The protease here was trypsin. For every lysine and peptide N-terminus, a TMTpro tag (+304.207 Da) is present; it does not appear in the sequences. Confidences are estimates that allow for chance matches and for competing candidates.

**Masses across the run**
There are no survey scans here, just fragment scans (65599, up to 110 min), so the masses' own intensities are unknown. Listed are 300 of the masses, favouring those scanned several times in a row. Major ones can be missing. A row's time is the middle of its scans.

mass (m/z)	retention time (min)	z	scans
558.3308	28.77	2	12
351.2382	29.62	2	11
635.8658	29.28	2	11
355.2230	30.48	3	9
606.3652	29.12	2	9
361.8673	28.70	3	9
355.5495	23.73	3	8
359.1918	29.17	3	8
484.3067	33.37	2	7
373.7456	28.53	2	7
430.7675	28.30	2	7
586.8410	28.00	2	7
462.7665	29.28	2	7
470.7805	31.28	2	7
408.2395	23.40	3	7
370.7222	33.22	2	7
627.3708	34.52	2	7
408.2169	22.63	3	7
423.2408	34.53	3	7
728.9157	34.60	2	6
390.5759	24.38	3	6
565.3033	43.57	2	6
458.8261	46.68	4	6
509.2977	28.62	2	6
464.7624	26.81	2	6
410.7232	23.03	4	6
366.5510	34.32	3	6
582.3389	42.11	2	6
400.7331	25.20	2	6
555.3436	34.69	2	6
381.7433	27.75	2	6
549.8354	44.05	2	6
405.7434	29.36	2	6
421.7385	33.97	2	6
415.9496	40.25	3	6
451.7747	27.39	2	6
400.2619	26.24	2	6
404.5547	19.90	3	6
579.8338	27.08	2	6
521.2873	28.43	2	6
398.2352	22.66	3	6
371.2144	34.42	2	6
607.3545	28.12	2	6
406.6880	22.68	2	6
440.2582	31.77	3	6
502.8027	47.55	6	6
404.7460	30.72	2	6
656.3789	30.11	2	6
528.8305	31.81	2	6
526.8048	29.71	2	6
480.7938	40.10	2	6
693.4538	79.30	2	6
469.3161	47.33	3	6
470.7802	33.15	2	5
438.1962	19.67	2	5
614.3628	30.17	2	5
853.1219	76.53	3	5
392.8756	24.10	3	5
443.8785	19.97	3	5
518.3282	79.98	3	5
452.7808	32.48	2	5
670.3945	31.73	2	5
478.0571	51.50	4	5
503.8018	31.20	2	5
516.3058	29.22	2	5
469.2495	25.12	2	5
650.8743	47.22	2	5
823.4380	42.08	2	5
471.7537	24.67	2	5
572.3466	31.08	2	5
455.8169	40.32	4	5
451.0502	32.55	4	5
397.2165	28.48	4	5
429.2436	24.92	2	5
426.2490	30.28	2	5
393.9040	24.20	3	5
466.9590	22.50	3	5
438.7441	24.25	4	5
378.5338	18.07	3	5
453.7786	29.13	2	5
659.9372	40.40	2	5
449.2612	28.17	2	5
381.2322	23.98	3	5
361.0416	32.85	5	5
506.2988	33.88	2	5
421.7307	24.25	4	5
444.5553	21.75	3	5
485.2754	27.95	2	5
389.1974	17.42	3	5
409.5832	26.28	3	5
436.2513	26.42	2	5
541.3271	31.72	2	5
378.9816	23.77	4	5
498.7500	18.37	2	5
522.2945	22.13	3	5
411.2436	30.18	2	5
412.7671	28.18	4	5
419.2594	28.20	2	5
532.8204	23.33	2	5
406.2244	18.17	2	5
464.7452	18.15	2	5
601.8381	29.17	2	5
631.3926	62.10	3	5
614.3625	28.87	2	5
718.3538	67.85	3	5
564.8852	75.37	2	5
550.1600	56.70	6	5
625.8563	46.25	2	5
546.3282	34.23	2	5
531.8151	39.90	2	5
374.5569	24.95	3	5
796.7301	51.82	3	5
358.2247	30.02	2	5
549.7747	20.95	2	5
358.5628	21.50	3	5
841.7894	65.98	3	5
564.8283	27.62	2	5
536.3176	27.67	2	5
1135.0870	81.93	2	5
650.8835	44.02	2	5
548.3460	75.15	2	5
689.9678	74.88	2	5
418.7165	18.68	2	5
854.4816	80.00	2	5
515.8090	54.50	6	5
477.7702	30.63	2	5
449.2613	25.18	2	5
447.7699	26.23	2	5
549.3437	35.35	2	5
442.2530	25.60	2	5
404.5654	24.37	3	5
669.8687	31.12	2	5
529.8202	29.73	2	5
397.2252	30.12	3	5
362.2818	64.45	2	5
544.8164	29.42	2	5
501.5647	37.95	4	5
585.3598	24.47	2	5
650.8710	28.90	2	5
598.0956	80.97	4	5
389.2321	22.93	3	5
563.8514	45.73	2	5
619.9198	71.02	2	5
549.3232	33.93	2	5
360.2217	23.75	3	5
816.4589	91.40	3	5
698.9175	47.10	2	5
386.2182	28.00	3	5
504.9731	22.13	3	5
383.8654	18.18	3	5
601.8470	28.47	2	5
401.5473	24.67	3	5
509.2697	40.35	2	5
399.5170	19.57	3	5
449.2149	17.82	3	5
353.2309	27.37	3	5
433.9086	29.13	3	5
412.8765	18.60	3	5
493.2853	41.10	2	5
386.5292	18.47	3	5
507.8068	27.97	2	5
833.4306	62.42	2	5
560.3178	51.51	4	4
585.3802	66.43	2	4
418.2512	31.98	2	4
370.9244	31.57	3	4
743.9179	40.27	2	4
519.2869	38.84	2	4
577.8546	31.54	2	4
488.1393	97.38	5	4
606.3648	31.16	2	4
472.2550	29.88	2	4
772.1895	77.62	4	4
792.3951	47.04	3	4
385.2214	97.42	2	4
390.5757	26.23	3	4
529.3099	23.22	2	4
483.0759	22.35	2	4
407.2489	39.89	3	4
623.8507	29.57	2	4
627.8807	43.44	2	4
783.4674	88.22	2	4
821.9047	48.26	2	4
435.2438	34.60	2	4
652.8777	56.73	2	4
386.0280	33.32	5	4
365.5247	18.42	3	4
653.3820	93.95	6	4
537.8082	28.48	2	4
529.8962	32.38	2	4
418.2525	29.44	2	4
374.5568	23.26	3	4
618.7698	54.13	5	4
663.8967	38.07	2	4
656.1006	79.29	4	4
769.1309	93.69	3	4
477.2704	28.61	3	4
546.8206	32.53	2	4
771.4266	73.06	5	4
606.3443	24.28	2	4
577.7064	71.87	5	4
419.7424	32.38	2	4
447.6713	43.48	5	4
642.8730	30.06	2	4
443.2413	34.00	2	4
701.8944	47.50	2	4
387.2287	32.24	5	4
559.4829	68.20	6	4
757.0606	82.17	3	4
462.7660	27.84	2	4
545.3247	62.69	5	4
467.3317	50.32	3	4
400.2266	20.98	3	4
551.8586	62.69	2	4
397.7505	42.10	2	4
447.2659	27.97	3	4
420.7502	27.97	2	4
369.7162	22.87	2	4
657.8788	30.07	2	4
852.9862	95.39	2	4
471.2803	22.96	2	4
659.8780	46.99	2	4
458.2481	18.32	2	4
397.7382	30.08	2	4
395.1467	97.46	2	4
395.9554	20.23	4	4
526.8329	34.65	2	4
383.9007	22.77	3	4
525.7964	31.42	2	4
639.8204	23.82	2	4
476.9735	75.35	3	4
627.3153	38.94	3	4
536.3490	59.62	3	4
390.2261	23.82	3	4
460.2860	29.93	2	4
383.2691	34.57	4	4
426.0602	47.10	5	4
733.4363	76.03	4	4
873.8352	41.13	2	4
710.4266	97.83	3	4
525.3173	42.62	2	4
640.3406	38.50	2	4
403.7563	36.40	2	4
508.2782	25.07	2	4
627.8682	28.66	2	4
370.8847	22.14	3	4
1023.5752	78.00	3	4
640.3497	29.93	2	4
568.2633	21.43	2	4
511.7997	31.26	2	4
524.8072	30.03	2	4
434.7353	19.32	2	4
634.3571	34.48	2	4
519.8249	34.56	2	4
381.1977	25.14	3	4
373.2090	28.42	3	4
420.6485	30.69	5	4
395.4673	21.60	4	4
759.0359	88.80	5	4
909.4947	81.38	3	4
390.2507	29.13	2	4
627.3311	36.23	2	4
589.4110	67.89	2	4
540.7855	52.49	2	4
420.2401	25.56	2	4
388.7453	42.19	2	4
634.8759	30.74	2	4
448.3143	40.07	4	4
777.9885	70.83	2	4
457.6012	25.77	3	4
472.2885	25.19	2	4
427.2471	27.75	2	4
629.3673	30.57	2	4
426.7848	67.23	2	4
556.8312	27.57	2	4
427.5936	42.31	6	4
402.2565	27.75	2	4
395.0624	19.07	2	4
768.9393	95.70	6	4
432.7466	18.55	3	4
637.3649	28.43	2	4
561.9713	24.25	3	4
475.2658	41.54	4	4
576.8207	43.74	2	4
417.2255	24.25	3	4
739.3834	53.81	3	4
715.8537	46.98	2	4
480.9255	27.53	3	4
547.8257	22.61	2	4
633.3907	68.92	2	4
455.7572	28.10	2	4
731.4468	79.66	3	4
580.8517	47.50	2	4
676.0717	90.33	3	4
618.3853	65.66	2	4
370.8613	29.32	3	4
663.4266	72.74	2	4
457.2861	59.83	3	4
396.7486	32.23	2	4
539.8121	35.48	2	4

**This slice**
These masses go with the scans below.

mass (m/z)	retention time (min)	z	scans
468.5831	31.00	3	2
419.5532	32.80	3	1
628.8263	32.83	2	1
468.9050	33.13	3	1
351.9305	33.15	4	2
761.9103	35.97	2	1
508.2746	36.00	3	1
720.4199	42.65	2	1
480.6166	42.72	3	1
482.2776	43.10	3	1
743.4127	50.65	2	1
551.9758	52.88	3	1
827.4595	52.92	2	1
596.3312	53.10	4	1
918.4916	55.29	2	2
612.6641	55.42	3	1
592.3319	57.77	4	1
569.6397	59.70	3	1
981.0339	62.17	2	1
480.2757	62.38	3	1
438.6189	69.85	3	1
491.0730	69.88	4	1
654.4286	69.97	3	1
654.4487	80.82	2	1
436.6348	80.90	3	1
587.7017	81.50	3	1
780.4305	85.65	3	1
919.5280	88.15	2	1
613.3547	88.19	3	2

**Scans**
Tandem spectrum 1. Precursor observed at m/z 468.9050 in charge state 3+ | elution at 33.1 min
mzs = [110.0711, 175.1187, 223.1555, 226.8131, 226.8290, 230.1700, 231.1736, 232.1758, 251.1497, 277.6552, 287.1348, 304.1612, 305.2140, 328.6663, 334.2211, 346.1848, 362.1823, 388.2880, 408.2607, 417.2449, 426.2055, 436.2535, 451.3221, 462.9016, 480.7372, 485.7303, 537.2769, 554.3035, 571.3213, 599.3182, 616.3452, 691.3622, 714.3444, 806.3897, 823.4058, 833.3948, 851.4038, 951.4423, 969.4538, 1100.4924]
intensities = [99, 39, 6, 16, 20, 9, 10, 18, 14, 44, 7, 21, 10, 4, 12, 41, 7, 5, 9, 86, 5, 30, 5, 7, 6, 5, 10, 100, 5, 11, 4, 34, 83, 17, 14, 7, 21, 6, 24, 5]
What each peak is: y1 +R (175.12) | y2 +E (304.16) | y3 +L (417.24) | y4 +H (554.30) | y4++ (277.66) | y5 +H (691.36) | y5++ (346.18) | y6 +D (806.39) | y7 +Y (969.45) | b1 +M (436.25) | b2 +Y (599.32) | b3 +D (714.34) | b4 +H (851.40) | b4++ (426.21) | y2-NH3 (287.13) | y4-NH3 (537.28) | y7-H2O (951.44) | b4-H2O (833.39) | b5-H2O++ (485.73) | a1 (408.26) | a2 (571.32) | a4 (823.41) | parent-H2O+++ (462.90) | internal-HL-CO (223.16) | internal-HL (251.15) | immonium H (110.07) | cleaved tag (305.21)
Peptide call: MYDHHLER
How sure: 99%

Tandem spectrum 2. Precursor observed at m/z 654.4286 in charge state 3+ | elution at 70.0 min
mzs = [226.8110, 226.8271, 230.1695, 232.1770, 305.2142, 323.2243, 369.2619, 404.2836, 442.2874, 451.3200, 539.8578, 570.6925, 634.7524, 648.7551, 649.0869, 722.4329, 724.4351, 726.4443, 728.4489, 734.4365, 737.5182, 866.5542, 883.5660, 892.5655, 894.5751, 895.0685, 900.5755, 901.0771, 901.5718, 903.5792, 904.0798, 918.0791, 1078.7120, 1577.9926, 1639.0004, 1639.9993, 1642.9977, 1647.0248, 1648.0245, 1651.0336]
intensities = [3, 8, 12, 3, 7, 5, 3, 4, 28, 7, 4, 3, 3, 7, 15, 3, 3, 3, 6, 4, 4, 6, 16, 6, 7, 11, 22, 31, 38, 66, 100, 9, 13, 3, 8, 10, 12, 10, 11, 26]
What each peak is: y4 (883.57) | y4++ (442.29) | b1 +K (737.52) | b1++ (369.26) | b4 +LLD (1078.71) | b4++ (539.86) | parent-NH3+++ (648.76) | cleaved tag (305.21) | parent-NH3+++ isotope (649.09)
Peptide call: KLLDYLKR
How sure: 85%

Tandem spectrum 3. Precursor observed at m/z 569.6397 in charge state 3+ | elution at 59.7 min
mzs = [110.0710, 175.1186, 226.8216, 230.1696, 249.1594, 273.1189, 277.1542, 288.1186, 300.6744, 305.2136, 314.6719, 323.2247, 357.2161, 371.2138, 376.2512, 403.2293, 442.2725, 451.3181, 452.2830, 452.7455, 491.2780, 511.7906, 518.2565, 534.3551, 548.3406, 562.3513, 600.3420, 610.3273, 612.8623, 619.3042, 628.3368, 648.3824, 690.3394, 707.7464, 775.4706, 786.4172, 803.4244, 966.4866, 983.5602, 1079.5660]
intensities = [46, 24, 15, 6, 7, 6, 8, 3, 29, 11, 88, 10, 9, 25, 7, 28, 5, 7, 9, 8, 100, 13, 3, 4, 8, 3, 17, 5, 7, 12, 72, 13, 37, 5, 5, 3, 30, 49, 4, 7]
What each peak is: y1 +R (175.12) | y3 +LD (403.23) | y4 +D (518.26) | y5 +T (619.30) | y6 +A (690.34) | y7 +L (803.42) | y8 +Y (966.49) | y9 +I (1079.57) | b1 +A (376.25) | b2 +D (491.28) | b3 +H (628.34) | b3++ (314.67) | b4++ +I (371.21) | b5++ +Y (452.75) | y2-NH3 (273.12) | b3-H2O (610.33) | a3 (600.34) | internal-IY-CO (249.16) | internal-IY (277.15) | internal-ATD (288.12) | immonium H (110.07) | cleaved tag (305.21)
Peptide call: ADHIYLATDLDR
How sure: 99%

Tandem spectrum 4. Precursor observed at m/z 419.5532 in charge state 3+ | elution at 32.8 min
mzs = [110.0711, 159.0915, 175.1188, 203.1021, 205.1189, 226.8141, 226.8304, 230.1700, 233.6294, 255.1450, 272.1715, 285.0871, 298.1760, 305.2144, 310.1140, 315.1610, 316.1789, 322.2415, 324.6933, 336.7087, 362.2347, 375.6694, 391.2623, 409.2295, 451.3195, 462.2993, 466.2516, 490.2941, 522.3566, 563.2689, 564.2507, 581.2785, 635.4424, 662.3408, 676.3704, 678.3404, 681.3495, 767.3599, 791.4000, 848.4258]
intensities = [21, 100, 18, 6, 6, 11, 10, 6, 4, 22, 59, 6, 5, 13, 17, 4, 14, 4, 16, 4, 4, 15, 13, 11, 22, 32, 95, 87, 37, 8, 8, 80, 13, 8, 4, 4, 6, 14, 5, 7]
What each peak is: y1 +R (175.12) | y2 +P (272.17) | y3 +H (409.23) | y3++ (205.12) | y4 +G (466.25) | y4++ (233.63) | y5 +D (581.28) | y6 +W (767.36) | b2 +NA (490.29) | b3 +W (676.37) | b4 +D (791.40) | b5 +G (848.43) | y2-NH3 (255.15) | y5-H2O (563.27) | y5-NH3 (564.25) | y6-NH3++ (375.67) | a1 (391.26) | a2 (462.30) | internal-DGH (310.11) | immonium H (110.07) | immonium W (159.09) | cleaved tag (305.21)
Peptide call: NAWDGHPR
How sure: 99%

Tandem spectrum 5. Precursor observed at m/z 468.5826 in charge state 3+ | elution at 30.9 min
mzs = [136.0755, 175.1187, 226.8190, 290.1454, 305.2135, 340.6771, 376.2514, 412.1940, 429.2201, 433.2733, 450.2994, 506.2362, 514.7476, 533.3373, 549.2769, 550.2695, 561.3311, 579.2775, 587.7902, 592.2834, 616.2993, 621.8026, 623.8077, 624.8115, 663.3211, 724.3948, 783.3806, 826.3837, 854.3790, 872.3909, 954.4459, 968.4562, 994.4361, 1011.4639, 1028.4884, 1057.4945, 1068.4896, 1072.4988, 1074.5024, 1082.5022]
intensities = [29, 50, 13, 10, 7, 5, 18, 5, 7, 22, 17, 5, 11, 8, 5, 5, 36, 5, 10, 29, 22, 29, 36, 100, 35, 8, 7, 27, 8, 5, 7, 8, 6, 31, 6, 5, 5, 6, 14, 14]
What each peak is: y1 +R (175.12) | y2 +D (290.15) | y5++ +AYR (340.68) | y8 +GQY (1028.49) | y8++ (514.75) | b1 +A (376.25) | b2 +G (433.27) | b3 +Q (561.33) | b4 +Y (724.39) | y3-NH3 (429.22) | y4-NH3 (592.28) | y5-NH3 (663.32) | y6-NH3 (826.38) | y7-NH3 (954.45) | y8-NH3 (1011.46) | y8-NH3++ (506.24) | a3 (533.34) | immonium Y (136.08) | cleaved tag (305.21)
Peptide call: AGQYAYRDR
How sure: 99%

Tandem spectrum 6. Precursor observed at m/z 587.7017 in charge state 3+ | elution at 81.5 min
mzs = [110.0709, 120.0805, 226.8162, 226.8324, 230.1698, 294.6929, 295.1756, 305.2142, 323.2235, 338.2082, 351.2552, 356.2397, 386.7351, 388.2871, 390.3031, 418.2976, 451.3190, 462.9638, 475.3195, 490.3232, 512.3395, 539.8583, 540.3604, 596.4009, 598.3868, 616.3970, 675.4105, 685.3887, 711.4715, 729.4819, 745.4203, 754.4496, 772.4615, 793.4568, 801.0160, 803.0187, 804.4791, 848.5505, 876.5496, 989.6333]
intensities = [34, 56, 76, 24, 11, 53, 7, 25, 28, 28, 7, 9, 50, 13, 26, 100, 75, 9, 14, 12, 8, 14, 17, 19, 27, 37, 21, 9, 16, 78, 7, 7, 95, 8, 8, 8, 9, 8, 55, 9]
What each peak is: y1 +K (451.32) | y2++ +H (294.69) | y3 +S (675.41) | y3++ (338.21) | y4 +P (772.46) | y4++ (386.74) | b1 +L (418.30) | b3 +PT (616.40) | b4 +L (729.48) | b5 +F (876.55) | b6 +I (989.63) | y4-H2O (754.45) | b3-H2O (598.39) | b4-H2O (711.47) | a1 (390.30) | a5 (848.55) | immonium H (110.07) | immonium F (120.08) | cleaved tag (305.21)
Peptide call: LPTLFIPSHK
How sure: 99%

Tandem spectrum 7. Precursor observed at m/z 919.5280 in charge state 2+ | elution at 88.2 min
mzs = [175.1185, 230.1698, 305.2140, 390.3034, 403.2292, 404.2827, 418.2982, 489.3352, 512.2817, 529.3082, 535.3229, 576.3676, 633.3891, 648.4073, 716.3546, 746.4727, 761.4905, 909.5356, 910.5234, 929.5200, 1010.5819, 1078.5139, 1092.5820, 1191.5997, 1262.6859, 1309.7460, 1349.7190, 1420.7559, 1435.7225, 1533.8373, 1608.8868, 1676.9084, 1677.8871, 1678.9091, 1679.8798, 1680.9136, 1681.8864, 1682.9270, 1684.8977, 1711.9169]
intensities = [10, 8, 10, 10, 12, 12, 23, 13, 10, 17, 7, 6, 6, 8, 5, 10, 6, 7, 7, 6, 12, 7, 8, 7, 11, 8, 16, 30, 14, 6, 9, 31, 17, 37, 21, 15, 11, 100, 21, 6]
What each peak is: y1 +R (175.12) | y5 (529.31) | y8 +TWL (929.52) | y9 +Y (1092.58) | y11 +GL (1262.69) | y12 +S (1349.72) | y13 +A (1420.76) | b1 +L (418.30) | b2 +A (489.34) | b3 +S (576.37) | b4 +G (633.39) | b5 +L (746.47) | b6 +Y (909.54) | b7 +T (1010.58) | b9 +WL (1309.75) | y5-NH3 (512.28) | a1 (390.30) | parent-H2O++ (910.52) | cleaved tag (305.21)
Peptide call: LASGLYTWLPTGVR
How sure: 99%
Likely co-fragmented peptide: VMLLFTNPTDVER (2+), giving y3 (403.23) | b2 (535.32) | b3 (648.41) | y6 (716.35) | b4 (761.49) | y9 (1078.51) | y10 (1191.60) | y12 (1435.72)

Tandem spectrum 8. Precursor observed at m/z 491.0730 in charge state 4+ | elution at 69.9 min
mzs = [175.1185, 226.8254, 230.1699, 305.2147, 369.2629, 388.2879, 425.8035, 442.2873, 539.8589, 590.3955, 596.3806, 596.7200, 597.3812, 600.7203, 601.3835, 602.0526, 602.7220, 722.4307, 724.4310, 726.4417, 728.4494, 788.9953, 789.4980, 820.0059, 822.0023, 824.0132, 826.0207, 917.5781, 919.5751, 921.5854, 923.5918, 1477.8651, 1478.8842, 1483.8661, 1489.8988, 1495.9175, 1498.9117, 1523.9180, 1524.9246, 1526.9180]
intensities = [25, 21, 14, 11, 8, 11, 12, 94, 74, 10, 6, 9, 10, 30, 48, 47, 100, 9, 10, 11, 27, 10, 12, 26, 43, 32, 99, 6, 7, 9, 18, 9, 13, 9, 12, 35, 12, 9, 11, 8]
Same neutral mass as scan 2, in a different charge state and at about the same time. Recurring here: that scan's b1++, b4++ and y4++.
What each peak is: y1 +R (175.12) | y4++ +YLK (442.29) | b1++ +K (369.26) | b2++ +L (425.80) | b4++ +LD (539.86) | y2-NH3 (590.40) | cleaved tag (305.21)
Peptide call: KLLDYLKR
How sure: 95%

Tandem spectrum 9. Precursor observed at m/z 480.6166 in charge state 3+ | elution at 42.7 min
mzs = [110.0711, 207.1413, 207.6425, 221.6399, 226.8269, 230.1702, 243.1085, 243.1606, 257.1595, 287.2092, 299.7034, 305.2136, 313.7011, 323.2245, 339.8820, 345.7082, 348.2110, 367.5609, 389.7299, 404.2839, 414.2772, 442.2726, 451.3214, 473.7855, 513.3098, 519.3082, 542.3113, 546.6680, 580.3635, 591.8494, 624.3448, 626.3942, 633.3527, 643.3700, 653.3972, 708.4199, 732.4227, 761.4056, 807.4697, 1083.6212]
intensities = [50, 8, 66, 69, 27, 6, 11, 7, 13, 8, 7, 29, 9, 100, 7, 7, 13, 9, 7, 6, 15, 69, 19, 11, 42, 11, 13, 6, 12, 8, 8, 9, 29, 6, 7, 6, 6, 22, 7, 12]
What each peak is: y1 +K (451.32) | y2 +E (580.36) | y3 +Q (708.42) | b1 +V (404.28) | b2 +D (519.31) | b3 +N (633.35) | b4 +V (732.42) | y3-H2O++ (345.71) | cleaved tag (305.21)
Peptide call: VDNVQEK
How sure: 90%

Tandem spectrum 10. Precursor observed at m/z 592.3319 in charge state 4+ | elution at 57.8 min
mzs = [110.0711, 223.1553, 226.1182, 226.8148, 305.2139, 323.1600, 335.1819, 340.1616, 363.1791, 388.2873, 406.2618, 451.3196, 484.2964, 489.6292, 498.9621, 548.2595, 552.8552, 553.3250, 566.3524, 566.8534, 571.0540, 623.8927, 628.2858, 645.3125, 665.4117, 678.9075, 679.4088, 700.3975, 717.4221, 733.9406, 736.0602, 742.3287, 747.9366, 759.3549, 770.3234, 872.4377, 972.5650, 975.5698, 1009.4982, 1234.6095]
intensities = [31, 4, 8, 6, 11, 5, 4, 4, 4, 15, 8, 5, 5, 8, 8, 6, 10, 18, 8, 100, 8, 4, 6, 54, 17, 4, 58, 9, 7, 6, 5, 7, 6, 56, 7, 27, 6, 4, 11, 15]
What each peak is: y4 (548.26) | y5 +P (645.31) | y5++ (323.16) | y6 +N (759.35) | y7 +I (872.44) | y8 +H (1009.50) | y10 +PQ (1234.61) | b1 +T (406.26) | b2 +F (553.33) | b3 +F (700.40) | b4++ +K (566.85) | b6++ +PQ (679.41) | b7++ +H (747.94) | b7+++ (498.96) | y5-NH3 (628.29) | y6-NH3 (742.33) | internal-PQ (226.12) | internal-PNQ (340.16) | internal-PQH (363.18) | immonium H (110.07) | cleaved tag (305.21)
Peptide call: TFFKPQHINPNQMR
How sure: 99%

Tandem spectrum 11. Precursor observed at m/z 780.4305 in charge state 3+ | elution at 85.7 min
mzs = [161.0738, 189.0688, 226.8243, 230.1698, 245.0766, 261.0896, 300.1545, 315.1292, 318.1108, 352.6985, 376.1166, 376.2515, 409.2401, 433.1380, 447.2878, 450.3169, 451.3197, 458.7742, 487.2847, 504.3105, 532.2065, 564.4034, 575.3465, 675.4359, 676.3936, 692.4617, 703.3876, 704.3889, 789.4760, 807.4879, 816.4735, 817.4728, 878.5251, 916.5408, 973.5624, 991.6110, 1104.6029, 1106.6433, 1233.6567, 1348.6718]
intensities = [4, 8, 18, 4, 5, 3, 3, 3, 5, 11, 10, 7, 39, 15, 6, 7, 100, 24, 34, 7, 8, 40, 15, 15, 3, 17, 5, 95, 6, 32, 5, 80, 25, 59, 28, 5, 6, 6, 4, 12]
What each peak is: y1 +K (451.32) | y2 +I (564.40) | y3 +Q (692.46) | y4 +D (807.49) | y5 +A (878.53) | y6 +L (991.61) | y7 +D (1106.64) | b1 +A (376.25) | b2 +A (447.29) | b3 +G (504.31) | b4 +A (575.35) | b5 +E (704.39) | b6 +L (817.47) | b7 +V (916.54) | b8 +G (973.56) | b9 +M (1104.60) | b11 +ED (1348.67) | y3-NH3 (675.44) | y4-H2O (789.48) | a5 (676.39) | internal-GM-CO (161.07) | internal-GM (189.07) | internal-ED (245.08) | internal-ME (261.09) | internal-DLA (300.15) | internal-ADQ (315.13) | internal-GME (318.11) | internal-MED (376.12) | internal-GMED (433.14)
Peptide call: AAGAELVGMEDLADQIK
How sure: 99%

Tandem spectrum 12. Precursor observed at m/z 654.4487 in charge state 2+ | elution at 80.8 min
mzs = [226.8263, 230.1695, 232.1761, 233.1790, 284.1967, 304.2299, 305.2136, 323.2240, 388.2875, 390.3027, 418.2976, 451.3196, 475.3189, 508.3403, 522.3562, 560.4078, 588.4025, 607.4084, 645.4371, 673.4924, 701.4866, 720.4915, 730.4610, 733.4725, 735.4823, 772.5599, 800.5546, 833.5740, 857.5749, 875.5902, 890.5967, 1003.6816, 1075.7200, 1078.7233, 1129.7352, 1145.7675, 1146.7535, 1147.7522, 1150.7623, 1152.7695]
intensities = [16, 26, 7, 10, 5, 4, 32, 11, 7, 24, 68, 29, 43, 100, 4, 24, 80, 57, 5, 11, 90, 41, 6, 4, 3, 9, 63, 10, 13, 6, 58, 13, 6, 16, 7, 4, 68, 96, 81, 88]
What each peak is: y1 +K (451.32) | y2 +G (508.34) | y3 +V (607.41) | y4 +L (720.49) | y5 +L (833.57) | y6 +G (890.60) | b1 +L (418.30) | b2 +G (475.32) | b3 +L (588.40) | b4 +L (701.49) | b5 +V (800.55) | b6 +G (857.57) | a1 (390.30) | a3 (560.41) | a4 (673.49) | a5 (772.56) | parent-H2O++ (645.44) | internal-GLL (284.20) | cleaved tag (305.21)
Peptide call: LGLLVGK
How sure: 95%

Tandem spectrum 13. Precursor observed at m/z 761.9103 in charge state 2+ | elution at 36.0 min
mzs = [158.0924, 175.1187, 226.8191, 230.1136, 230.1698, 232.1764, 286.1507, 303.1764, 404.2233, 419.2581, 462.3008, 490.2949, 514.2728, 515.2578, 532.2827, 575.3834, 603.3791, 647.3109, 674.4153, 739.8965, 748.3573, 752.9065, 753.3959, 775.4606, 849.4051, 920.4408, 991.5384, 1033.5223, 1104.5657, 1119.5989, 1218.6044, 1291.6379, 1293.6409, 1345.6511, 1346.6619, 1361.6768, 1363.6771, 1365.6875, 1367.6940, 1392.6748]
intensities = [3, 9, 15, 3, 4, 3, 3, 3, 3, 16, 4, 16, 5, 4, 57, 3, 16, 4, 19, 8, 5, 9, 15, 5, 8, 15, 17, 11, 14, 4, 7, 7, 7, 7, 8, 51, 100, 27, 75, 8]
What each peak is: y1 +R (175.12) | y2 +Q (303.18) | y3 +T (404.22) | y4 +Q (532.28) | y5 +D (647.31) | y6 +T (748.36) | y7 +T (849.41) | y8 +A (920.44) | y9 +L (1033.52) | y10 +A (1104.57) | b1 +N (419.26) | b2 +A (490.29) | b3 +L (603.38) | b4 +A (674.42) | b5 +T (775.46) | b7 +TD (991.54) | b8 +Q (1119.60) | y1-NH3 (158.09) | y2-NH3 (286.15) | y4-H2O (514.27) | y4-NH3 (515.26) | a2 (462.30) | a3 (575.38) | parent-H2O++ (752.91) | parent-NH3++ (753.40) | internal-QT (230.11)
Peptide call: NALATTDQTQR
How sure: 99%

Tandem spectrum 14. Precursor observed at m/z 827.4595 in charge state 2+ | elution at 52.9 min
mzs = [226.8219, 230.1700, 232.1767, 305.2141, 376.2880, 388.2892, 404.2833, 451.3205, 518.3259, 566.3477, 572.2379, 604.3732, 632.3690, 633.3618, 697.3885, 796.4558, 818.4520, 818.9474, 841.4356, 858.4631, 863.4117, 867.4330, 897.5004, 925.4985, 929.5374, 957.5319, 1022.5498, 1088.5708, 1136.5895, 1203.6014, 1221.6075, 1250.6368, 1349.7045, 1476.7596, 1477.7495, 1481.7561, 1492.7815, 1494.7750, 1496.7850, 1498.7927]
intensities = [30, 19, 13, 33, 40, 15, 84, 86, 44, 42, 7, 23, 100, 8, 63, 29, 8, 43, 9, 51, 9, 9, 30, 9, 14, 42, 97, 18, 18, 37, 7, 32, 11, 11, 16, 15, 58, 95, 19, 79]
What each peak is: y1 +K (451.32) | y2 +D (566.35) | y3 +M (697.39) | y4 +V (796.46) | y5 +E (925.50) | y6 +P (1022.55) | y7 +N (1136.59) | y8 +N (1250.64) | b1 +V (404.28) | b2 +N (518.33) | b3 +N (632.37) | b5 +PE (858.46) | b6 +V (957.53) | b7 +M (1088.57) | b8 +D (1203.60) | b5-NH3 (841.44) | a1 (376.29) | a3 (604.37) | a6 (929.54) | parent-H2O++ (818.45) | parent-NH3++ (818.95) | internal-PEVMD (572.24) | cleaved tag (305.21)
Peptide call: VNNPEVMDK
How sure: 99%

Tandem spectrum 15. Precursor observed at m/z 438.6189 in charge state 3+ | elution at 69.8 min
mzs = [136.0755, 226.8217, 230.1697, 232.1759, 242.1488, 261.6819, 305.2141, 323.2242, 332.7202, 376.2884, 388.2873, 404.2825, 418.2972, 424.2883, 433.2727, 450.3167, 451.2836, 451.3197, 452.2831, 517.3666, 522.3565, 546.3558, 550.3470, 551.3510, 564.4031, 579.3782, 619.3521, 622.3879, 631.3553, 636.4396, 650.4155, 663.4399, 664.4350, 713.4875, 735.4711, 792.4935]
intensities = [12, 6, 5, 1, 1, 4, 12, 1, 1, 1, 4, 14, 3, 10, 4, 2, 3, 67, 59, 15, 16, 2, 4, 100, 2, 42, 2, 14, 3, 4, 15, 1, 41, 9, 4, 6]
What each peak is: y1 +K (451.32) | y2 +A (522.36) | y2++ (261.68) | y3 +G (579.38) | y4 +A (650.42) | b1 +F (452.28) | b2 +V (551.35) | b3 +L (664.44) | b4 +A (735.47) | b5 +G (792.49) | a1 (424.29) | a3 (636.44) | internal-LAG (242.15) | cleaved tag (305.21)
Peptide call: FVLAGAK
How sure: 90%

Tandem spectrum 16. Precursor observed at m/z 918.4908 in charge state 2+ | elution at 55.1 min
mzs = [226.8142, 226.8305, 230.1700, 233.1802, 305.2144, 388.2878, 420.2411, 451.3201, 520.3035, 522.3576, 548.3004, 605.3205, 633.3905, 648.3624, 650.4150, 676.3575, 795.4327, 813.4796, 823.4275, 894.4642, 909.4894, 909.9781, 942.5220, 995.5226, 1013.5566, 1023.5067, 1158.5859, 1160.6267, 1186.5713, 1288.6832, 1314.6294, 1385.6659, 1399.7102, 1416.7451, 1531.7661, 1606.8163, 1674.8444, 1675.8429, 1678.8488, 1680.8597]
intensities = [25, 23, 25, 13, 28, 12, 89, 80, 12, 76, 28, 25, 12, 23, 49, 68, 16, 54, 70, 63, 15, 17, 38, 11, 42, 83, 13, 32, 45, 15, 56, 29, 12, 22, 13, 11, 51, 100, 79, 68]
What each peak is: y1 +K (451.32) | y2 +A (522.36) | y3 +Q (650.42) | y4 +Y (813.48) | y5 +E (942.52) | y6 +A (1013.56) | y7 +F (1160.63) | y9 +GA (1288.68) | y10 +Q (1416.75) | b1 +D (420.24) | b2 +Q (548.30) | b3 +G (605.32) | b4 +A (676.36) | b5 +F (823.43) | b6 +A (894.46) | b7 +E (1023.51) | b8 +Y (1186.57) | b9 +Q (1314.63) | b10 +A (1385.67) | y3-NH3 (633.39) | y10-NH3 (1399.71) | a2 (520.30) | a4 (648.36) | a5 (795.43) | parent-H2O++ (909.49) | parent-NH3++ (909.98) | cleaved tag (305.21)
Peptide call: DQGAFAEYQAK
How sure: 99%

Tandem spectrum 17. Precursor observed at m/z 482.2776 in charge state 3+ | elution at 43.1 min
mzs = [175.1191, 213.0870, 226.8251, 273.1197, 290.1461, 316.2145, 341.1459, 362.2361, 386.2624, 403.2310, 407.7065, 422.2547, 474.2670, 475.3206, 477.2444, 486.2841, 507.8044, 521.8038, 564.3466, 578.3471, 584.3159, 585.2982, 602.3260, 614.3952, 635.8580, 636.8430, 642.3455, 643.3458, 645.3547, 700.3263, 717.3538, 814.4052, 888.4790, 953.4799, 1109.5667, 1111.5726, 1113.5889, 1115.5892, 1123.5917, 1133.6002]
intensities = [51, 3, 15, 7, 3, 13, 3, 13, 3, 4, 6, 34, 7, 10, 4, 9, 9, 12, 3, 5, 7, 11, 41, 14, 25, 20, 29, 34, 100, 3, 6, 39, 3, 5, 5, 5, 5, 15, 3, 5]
What each peak is: y1 +R (175.12) | y2 +D (290.15) | y3 +L (403.23) | y4 +A (474.27) | y5 +Q (602.33) | y6 +D (717.35) | y7 +P (814.41) | y7++ (407.71) | b1 +G (362.24) | b2 +I (475.32) | b3++ +R (316.21) | b5++ +PD (422.25) | b6++ +Q (486.28) | b7++ +A (521.80) | b8++ +L (578.35) | b9++ +D (635.86) | y2-NH3 (273.12) | y5-H2O (584.32) | y5-NH3 (585.30) | y6-NH3 (700.33) | y8-NH3 (953.48) | y8-NH3++ (477.24) | b3-NH3 (614.40) | internal-PD (213.09) | internal-PDQ (341.15)
Peptide call: GIRPDQALDR
How sure: 99%

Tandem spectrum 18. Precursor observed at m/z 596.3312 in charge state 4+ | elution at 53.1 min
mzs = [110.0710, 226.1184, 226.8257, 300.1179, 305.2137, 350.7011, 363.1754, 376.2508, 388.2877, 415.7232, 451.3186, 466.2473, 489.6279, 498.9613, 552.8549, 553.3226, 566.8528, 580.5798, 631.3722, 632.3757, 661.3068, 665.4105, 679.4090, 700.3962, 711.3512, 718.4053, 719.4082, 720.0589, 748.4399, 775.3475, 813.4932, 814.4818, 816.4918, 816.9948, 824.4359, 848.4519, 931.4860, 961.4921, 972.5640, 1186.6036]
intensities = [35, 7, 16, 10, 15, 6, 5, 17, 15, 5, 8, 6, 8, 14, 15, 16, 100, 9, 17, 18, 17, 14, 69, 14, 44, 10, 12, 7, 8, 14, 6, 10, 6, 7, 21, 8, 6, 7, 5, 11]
Against scan 10, the neutral mass is about 16.00 Da heavier. Recurring here: that scan's b3, b4++, b6++ and b7+++. Shifted by that mass: scan 10's y5 to 661.31, y6 to 775.35.
What each peak is: y5 (661.31) | y6 +N (775.35) | b3 +TFF (700.40) | b4++ +K (566.85) | b6++ +PQ (679.41) | b7+++ +H (498.96) | y6-CH4SO (711.35) | y7-CH4SO (824.44) | y8-CH4SO (961.49) | y10-CH4SO (1186.60) | internal-PQ (226.12) | internal-PQH (363.18) | immonium H (110.07) | cleaved tag (305.21)
Peptide call: TFFKPQHINPNQM(ox)R
How sure: 99%

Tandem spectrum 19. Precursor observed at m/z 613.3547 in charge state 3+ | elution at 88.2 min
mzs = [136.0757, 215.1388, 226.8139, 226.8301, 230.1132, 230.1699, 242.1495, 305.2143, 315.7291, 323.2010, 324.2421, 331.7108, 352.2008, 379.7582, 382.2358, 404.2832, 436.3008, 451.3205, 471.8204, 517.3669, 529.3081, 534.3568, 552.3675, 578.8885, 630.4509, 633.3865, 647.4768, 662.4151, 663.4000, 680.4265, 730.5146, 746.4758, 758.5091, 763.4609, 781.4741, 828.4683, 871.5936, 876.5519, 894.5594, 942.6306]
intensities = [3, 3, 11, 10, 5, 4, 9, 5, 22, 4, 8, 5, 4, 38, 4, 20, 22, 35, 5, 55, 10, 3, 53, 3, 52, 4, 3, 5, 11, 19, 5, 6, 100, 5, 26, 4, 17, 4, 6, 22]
Same neutral mass as scan 7, at another charge and at about the same time. Recurring here: scan 7's b4, b5 and y5.
What each peak is: y5 (529.31) | y7 +WL (828.47) | b4 (633.39) | b5 +L (746.48) | immonium Y (136.08) | cleaved tag (305.21)
Peptide call: LASGLYTWLPTGVR
How sure: 90%
Likely co-fragmented peptide: VLLQLALTQTK (3+), giving y1 (451.32) | b2 (517.37) | y2 (552.37) | b3 (630.45) | y3 (680.43) | b4 (758.51) | y4 (781.47) | b5 (871.59) | y5 (894.56) | b6 (942.63)

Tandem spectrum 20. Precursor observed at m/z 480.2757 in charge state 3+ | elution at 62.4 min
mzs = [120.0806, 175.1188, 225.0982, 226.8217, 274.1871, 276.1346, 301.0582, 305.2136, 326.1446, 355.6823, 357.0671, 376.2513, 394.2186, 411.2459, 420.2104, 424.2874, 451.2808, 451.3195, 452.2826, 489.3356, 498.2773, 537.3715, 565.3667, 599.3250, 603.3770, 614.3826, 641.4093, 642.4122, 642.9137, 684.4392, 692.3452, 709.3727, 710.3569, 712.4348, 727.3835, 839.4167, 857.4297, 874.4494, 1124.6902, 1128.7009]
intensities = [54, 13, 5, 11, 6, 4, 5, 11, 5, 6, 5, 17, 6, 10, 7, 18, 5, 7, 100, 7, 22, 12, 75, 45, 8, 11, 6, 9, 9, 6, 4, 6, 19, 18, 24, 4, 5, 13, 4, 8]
What each peak is: y1 +R (175.12) | y2 +V (274.19) | y3 +H (411.25) | y4 +S (498.28) | y5 +T (599.33) | y6 +Q (727.38) | y7 +F (874.45) | b1 +F (452.28) | b2 +I (565.37) | b3 +F (712.43) | y3-NH3 (394.22) | y6-H2O (709.37) | y6-NH3 (710.36) | y6-NH3++ (355.68) | y7-NH3 (857.43) | a1 (424.29) | a2 (537.37) | a3 (684.44) | internal-SH (225.10) | internal-FQ (276.13) | internal-TSH (326.14) | immonium F (120.08) | cleaved tag (305.21)
Peptide call: FIFQTSHVR
How sure: 99%

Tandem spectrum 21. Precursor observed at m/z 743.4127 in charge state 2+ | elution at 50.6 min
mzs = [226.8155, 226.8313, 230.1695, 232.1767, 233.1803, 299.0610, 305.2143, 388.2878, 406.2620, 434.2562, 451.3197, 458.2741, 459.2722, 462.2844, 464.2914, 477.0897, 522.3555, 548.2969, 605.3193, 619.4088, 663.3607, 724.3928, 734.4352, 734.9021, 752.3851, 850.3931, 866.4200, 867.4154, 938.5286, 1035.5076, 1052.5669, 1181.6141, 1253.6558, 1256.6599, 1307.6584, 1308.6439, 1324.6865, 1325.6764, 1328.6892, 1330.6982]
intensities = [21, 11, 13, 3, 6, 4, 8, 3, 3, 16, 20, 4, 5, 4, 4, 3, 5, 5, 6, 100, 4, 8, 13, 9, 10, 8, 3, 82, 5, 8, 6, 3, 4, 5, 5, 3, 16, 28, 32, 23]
What each peak is: y1 +K (451.32) | y2 +A (522.36) | y3 +P (619.41) | y4 +D (734.44) | y6 +GF (938.53) | y7 +N (1052.57) | b1 +E (434.26) | b2 +N (548.30) | b3 +G (605.32) | b4 +F (752.39) | b5 +D (867.42) | b7 +PA (1035.51) | b5-NH3 (850.39) | a1 (406.26) | a4 (724.39) | parent-NH3++ (734.90) | cleaved tag (305.21)
Peptide call: ENGFDPAK
How sure: 99%

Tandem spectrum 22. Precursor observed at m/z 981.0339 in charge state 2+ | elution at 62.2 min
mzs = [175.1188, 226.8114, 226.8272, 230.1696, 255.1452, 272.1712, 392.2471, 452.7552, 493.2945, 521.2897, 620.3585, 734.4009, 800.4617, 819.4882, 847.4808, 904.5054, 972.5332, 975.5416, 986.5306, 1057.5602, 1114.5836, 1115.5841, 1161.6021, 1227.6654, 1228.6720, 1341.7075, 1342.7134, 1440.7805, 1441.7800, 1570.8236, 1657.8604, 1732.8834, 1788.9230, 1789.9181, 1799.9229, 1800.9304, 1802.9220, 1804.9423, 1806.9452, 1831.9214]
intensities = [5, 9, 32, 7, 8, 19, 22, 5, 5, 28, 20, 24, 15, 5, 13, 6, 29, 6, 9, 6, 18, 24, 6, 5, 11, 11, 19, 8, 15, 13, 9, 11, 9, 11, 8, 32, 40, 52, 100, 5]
What each peak is: y1 +R (175.12) | y2 +P (272.17) | y8 (800.46) | y10 +GE (986.53) | y11 +A (1057.56) | y12 +G (1114.58) | y13 +L (1227.67) | y14 +N (1341.71) | y15 +V (1440.78) | b1 +S (392.25) | b2 +E (521.29) | b3 +V (620.36) | b4 +N (734.40) | b5 +L (847.48) | b6 +G (904.51) | b7 +A (975.54) | b9 +GE (1161.60) | y2-NH3 (255.15) | a2 (493.29) | a5 (819.49) | parent-NH3++ (972.53) | y12 isotope (1115.58)
Peptide call: SEVNLGAGEAGSVTIPR
How sure: 99%

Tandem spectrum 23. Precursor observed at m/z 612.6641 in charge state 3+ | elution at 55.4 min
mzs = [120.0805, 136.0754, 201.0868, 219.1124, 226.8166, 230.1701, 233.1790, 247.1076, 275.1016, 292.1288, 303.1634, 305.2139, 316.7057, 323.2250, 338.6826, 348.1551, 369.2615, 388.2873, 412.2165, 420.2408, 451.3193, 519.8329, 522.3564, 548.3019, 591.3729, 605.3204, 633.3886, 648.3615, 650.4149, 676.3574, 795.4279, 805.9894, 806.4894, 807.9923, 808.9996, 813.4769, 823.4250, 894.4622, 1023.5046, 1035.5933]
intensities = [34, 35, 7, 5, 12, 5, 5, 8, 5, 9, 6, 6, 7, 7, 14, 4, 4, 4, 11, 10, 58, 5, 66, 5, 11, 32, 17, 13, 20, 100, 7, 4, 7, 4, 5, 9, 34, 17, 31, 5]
Same neutral mass as scan 16, at another charge and at about the same time. Recurring here: scan 16's b4, b5, b6, b7, y1, y2, y3 and y4.
What each peak is: y1 +K (451.32) | y2 +A (522.36) | y3 +Q (650.41) | y4 +Y (813.48) | b1 +D (420.24) | b2 +Q (548.30) | b3 +G (605.32) | b4 +A (676.36) | b5 +F (823.43) | b6 +A (894.46) | b7 +E (1023.50) | y3-NH3 (633.39) | a4 (648.36) | a5 (795.43) | internal-AE (201.09) | internal-AF (219.11) | internal-YQ (292.13) | internal-FAE (348.16) | immonium F (120.08) | immonium Y (136.08) | cleaved tag (305.21)
Peptide call: DQGAFAEYQAK
How sure: 99%

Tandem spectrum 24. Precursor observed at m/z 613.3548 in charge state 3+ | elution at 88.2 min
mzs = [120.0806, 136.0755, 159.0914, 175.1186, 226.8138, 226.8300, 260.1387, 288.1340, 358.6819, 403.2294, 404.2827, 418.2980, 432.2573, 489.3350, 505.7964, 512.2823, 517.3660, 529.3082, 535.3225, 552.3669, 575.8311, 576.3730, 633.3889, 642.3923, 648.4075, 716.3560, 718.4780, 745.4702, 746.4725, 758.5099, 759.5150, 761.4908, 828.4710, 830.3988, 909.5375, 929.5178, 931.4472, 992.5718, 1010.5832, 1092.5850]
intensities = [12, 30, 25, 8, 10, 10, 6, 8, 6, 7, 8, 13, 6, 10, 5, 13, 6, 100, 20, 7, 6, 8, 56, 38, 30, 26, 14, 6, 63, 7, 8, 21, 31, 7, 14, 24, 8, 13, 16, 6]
The same precursor as scan 19 and at about the same time. Recurring here: scan 19's b4, b5, y5 and y7.
What each peak is: y1 +R (175.12) | y4 +TGV (432.26) | y5 +P (529.31) | y6 +L (642.39) | y7 +W (828.47) | y8 +T (929.52) | y9 +Y (1092.59) | b1 +L (418.30) | b2 +A (489.34) | b3 +S (576.37) | b4 +G (633.39) | b5 +L (746.47) | b6 +Y (909.54) | b7 +T (1010.58) | y5-NH3 (512.28) | b7-H2O (992.57) | a5 (718.48) | internal-TW-CO (260.14) | internal-TW (288.13) | immonium Y (136.08) | immonium W (159.09)
Peptide call: LASGLYTWLPTGVR
How sure: 99%
Likely co-fragmented peptide: VMLLFTNPTDVER (3+), giving y3 (403.23) | b2 (535.32) | b3 (648.41) | y6 (716.36) | b4 (761.49) | y7 (830.40) | y8 (931.45)

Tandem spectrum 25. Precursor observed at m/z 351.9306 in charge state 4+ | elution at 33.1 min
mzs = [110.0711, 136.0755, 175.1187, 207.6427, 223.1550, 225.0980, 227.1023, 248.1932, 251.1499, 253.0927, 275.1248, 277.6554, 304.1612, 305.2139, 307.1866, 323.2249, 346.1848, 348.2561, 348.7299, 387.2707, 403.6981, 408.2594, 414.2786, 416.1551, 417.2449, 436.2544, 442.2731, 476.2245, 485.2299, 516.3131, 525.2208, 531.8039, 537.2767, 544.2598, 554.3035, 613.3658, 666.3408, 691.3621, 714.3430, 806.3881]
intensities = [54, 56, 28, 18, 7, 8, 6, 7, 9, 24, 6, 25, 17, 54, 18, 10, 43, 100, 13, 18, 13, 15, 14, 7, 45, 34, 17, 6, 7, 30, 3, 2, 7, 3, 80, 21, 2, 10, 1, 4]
Same neutral mass as scan 1, in a different charge state and at about the same time. The peaks in common include that scan's y1, y2, y3, y4, y4++, y5, y5++ and y6.
What each peak is: y1 +R (175.12) | y2 +E (304.16) | y3 +L (417.24) | y4 +H (554.30) | y4++ (277.66) | y5 +H (691.36) | y5++ (346.18) | y6 +D (806.39) | y6++ (403.70) | y7++ +Y (485.23) | b1 +M (436.25) | b3 +YD (714.34) | y4-NH3 (537.28) | y7-H2O++ (476.22) | a1 (408.26) | internal-HL-CO (223.16) | internal-DH-CO (225.10) | internal-HL (251.15) | internal-DH (253.09) | internal-HH (275.12) | internal-YDH (416.16) | immonium H (110.07) | immonium Y (136.08) | cleaved tag (305.21)
Peptide call: MYDHHLER
How sure: 99%

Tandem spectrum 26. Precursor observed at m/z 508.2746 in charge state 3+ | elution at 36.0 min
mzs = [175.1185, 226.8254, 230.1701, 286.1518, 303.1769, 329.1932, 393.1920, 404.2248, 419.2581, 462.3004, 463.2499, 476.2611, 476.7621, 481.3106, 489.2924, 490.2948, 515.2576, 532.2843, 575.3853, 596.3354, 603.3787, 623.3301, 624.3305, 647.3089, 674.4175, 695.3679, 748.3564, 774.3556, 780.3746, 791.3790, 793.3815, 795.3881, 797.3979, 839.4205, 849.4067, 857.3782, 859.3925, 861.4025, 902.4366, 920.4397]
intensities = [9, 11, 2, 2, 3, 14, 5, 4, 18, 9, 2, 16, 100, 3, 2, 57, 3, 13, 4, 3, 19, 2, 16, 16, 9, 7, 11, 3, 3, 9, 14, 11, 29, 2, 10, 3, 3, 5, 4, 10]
The same neutral mass as scan 13, at another charge and at about the same time. Recurring here: that scan's y1, y2, y3, y4, y5, y6, y7 and y8.
What each peak is: y1 +R (175.12) | y2 +Q (303.18) | y3 +T (404.22) | y4 +Q (532.28) | y5 +D (647.31) | y6 +T (748.36) | y7 +T (849.41) | y8 +A (920.44) | b1 +N (419.26) | b2 +A (490.29) | b3 +L (603.38) | b4 +A (674.42) | y2-NH3 (286.15) | y4-NH3 (515.26) | y8-H2O (902.44) | a2 (462.30) | a3 (575.39)
Peptide call: NALATTDQTQR
How sure: 99%

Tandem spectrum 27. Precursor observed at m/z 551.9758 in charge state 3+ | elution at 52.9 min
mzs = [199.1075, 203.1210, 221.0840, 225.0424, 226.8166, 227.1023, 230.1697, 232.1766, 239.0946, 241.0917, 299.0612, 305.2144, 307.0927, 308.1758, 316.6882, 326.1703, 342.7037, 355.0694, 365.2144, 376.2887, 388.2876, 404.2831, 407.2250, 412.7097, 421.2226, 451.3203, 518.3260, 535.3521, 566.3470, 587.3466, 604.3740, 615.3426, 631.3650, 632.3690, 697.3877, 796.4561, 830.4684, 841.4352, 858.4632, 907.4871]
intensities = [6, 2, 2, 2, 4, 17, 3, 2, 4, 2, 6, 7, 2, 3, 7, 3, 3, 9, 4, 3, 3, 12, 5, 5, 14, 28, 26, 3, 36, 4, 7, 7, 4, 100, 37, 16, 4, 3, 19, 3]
Same neutral mass as scan 14, at another charge and at about the same time. Recurring here: that scan's b1, b2, b3, b5, y1, y2, y3 and y4.
What each peak is: y1 +K (451.32) | y2 +D (566.35) | y3 +M (697.39) | y4 +V (796.46) | b1 +V (404.28) | b2 +N (518.33) | b3 +N (632.37) | b5 +PE (858.46) | y5-H2O (907.49) | b3-NH3 (615.34) | b5-NH3 (841.44) | a1 (376.29) | a3 (604.37) | a5 (830.47) | internal-PE-CO (199.11) | internal-PE (227.10) | internal-PEV (326.17) | cleaved tag (305.21)
Peptide call: VNNPEVMDK
How sure: 99%

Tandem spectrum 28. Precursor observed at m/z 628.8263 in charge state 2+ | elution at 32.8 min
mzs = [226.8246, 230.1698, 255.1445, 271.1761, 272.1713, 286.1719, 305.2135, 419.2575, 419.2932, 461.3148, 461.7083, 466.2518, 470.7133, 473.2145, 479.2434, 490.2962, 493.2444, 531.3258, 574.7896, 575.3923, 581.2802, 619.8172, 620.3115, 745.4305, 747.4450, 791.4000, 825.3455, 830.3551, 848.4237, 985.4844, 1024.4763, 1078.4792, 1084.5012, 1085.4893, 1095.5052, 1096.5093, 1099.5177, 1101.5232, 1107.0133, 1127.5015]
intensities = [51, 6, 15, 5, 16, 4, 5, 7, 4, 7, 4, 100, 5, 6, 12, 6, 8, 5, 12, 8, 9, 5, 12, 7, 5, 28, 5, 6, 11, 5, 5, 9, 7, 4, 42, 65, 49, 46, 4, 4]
Same neutral mass as scan 4, at another charge and at about the same time. Shared peaks include that scan's b2, b4, b5, y2, y4 and y5.
What each peak is: y2 +PR (272.17) | y4 +GH (466.25) | y5 +D (581.28) | b1 +N (419.26) | b2 +A (490.30) | b4 +WD (791.40) | b5 +G (848.42) | b6 +H (985.48) | b6++ (493.24) | y2-NH3 (255.14) | parent-H2O++ (619.82) | parent-NH3++ (620.31) | cleaved tag (305.21)
Peptide call: NAWDGHPR
How sure: 99%

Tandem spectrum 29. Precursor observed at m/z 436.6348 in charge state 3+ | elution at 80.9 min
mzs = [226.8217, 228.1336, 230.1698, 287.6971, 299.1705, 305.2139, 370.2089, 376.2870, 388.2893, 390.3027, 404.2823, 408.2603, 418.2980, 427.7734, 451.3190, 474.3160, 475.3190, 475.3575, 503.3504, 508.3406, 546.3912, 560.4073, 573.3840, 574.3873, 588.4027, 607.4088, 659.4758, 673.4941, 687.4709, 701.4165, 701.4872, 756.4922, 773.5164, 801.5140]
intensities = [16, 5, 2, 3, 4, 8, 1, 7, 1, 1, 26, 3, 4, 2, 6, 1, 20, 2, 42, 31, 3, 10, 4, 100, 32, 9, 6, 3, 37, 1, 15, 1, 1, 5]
Same neutral mass as scan 12, at another charge and at about the same time. The peaks in common include scan 12's b1, b2, b3, b4, y1, y2 and y3.
What each peak is: y1 +K (451.32) | y2 +G (508.34) | y3 +V (607.41) | b1 +L (418.30) | b2 +G (475.32) | b3 +L (588.40) | b4 +L (701.49) | a1 (390.30) | a3 (560.41) | a4 (673.49) | cleaved tag (305.21)
Peptide call: LGLLVGK
How sure: 95%

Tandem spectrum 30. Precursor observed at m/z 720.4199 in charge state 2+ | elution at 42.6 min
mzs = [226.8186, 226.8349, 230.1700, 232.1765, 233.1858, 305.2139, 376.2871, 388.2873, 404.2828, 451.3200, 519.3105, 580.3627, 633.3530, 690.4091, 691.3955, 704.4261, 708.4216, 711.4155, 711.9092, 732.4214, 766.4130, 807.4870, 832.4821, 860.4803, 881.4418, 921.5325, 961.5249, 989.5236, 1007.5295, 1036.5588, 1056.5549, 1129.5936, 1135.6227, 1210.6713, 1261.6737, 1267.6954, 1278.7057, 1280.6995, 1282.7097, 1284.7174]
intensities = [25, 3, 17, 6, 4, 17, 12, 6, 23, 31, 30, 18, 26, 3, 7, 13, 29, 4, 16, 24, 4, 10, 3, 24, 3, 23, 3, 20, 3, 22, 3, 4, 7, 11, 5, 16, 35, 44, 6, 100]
Same neutral mass as scan 9, at another charge and at about the same time. Shared peaks include scan 9's b1, b2, b3, b4, y1, y2 and y3.
What each peak is: y1 +K (451.32) | y2 +E (580.36) | y3 +Q (708.42) | y4 +V (807.49) | y5 +N (921.53) | y6 +D (1036.56) | b1 +V (404.28) | b2 +D (519.31) | b3 +N (633.35) | b4 +V (732.42) | b5 +Q (860.48) | b6 +E (989.52) | y3-H2O (690.41) | y3-NH3 (691.40) | a1 (376.29) | a4 (704.43) | a5 (832.48) | a6 (961.52) | parent-H2O++ (711.42) | parent-NH3++ (711.91) | cleaved tag (305.21)
Peptide call: VDNVQEK
How sure: 99%

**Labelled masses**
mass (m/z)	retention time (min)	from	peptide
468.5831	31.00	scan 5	AGQYAYRDR
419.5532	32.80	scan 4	NAWDGHPR
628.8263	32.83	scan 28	NAWDGHPR
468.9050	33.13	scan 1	MYDHHLER
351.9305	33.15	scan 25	MYDHHLER
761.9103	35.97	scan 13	NALATTDQTQR
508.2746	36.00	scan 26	NALATTDQTQR
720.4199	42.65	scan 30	VDNVQEK
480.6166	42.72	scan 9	VDNVQEK
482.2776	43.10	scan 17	GIRPDQALDR
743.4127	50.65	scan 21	ENGFDPAK
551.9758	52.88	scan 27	VNNPEVMDK
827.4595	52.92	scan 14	VNNPEVMDK
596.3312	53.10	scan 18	TFFKPQHINPNQM(ox)R
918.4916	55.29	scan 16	DQGAFAEYQAK
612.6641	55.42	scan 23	DQGAFAEYQAK
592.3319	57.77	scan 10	TFFKPQHINPNQMR
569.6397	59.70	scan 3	ADHIYLATDLDR
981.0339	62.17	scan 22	SEVNLGAGEAGSVTIPR
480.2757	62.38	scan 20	FIFQTSHVR
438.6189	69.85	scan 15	FVLAGAK
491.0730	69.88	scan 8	KLLDYLKR
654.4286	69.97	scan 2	KLLDYLKR
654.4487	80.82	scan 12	LGLLVGK
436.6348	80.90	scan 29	LGLLVGK
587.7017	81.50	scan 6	LPTLFIPSHK
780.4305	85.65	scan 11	AAGAELVGMEDLADQIK
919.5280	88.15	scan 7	LASGLYTWLPTGVR
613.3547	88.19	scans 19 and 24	LASGLYTWLPTGVR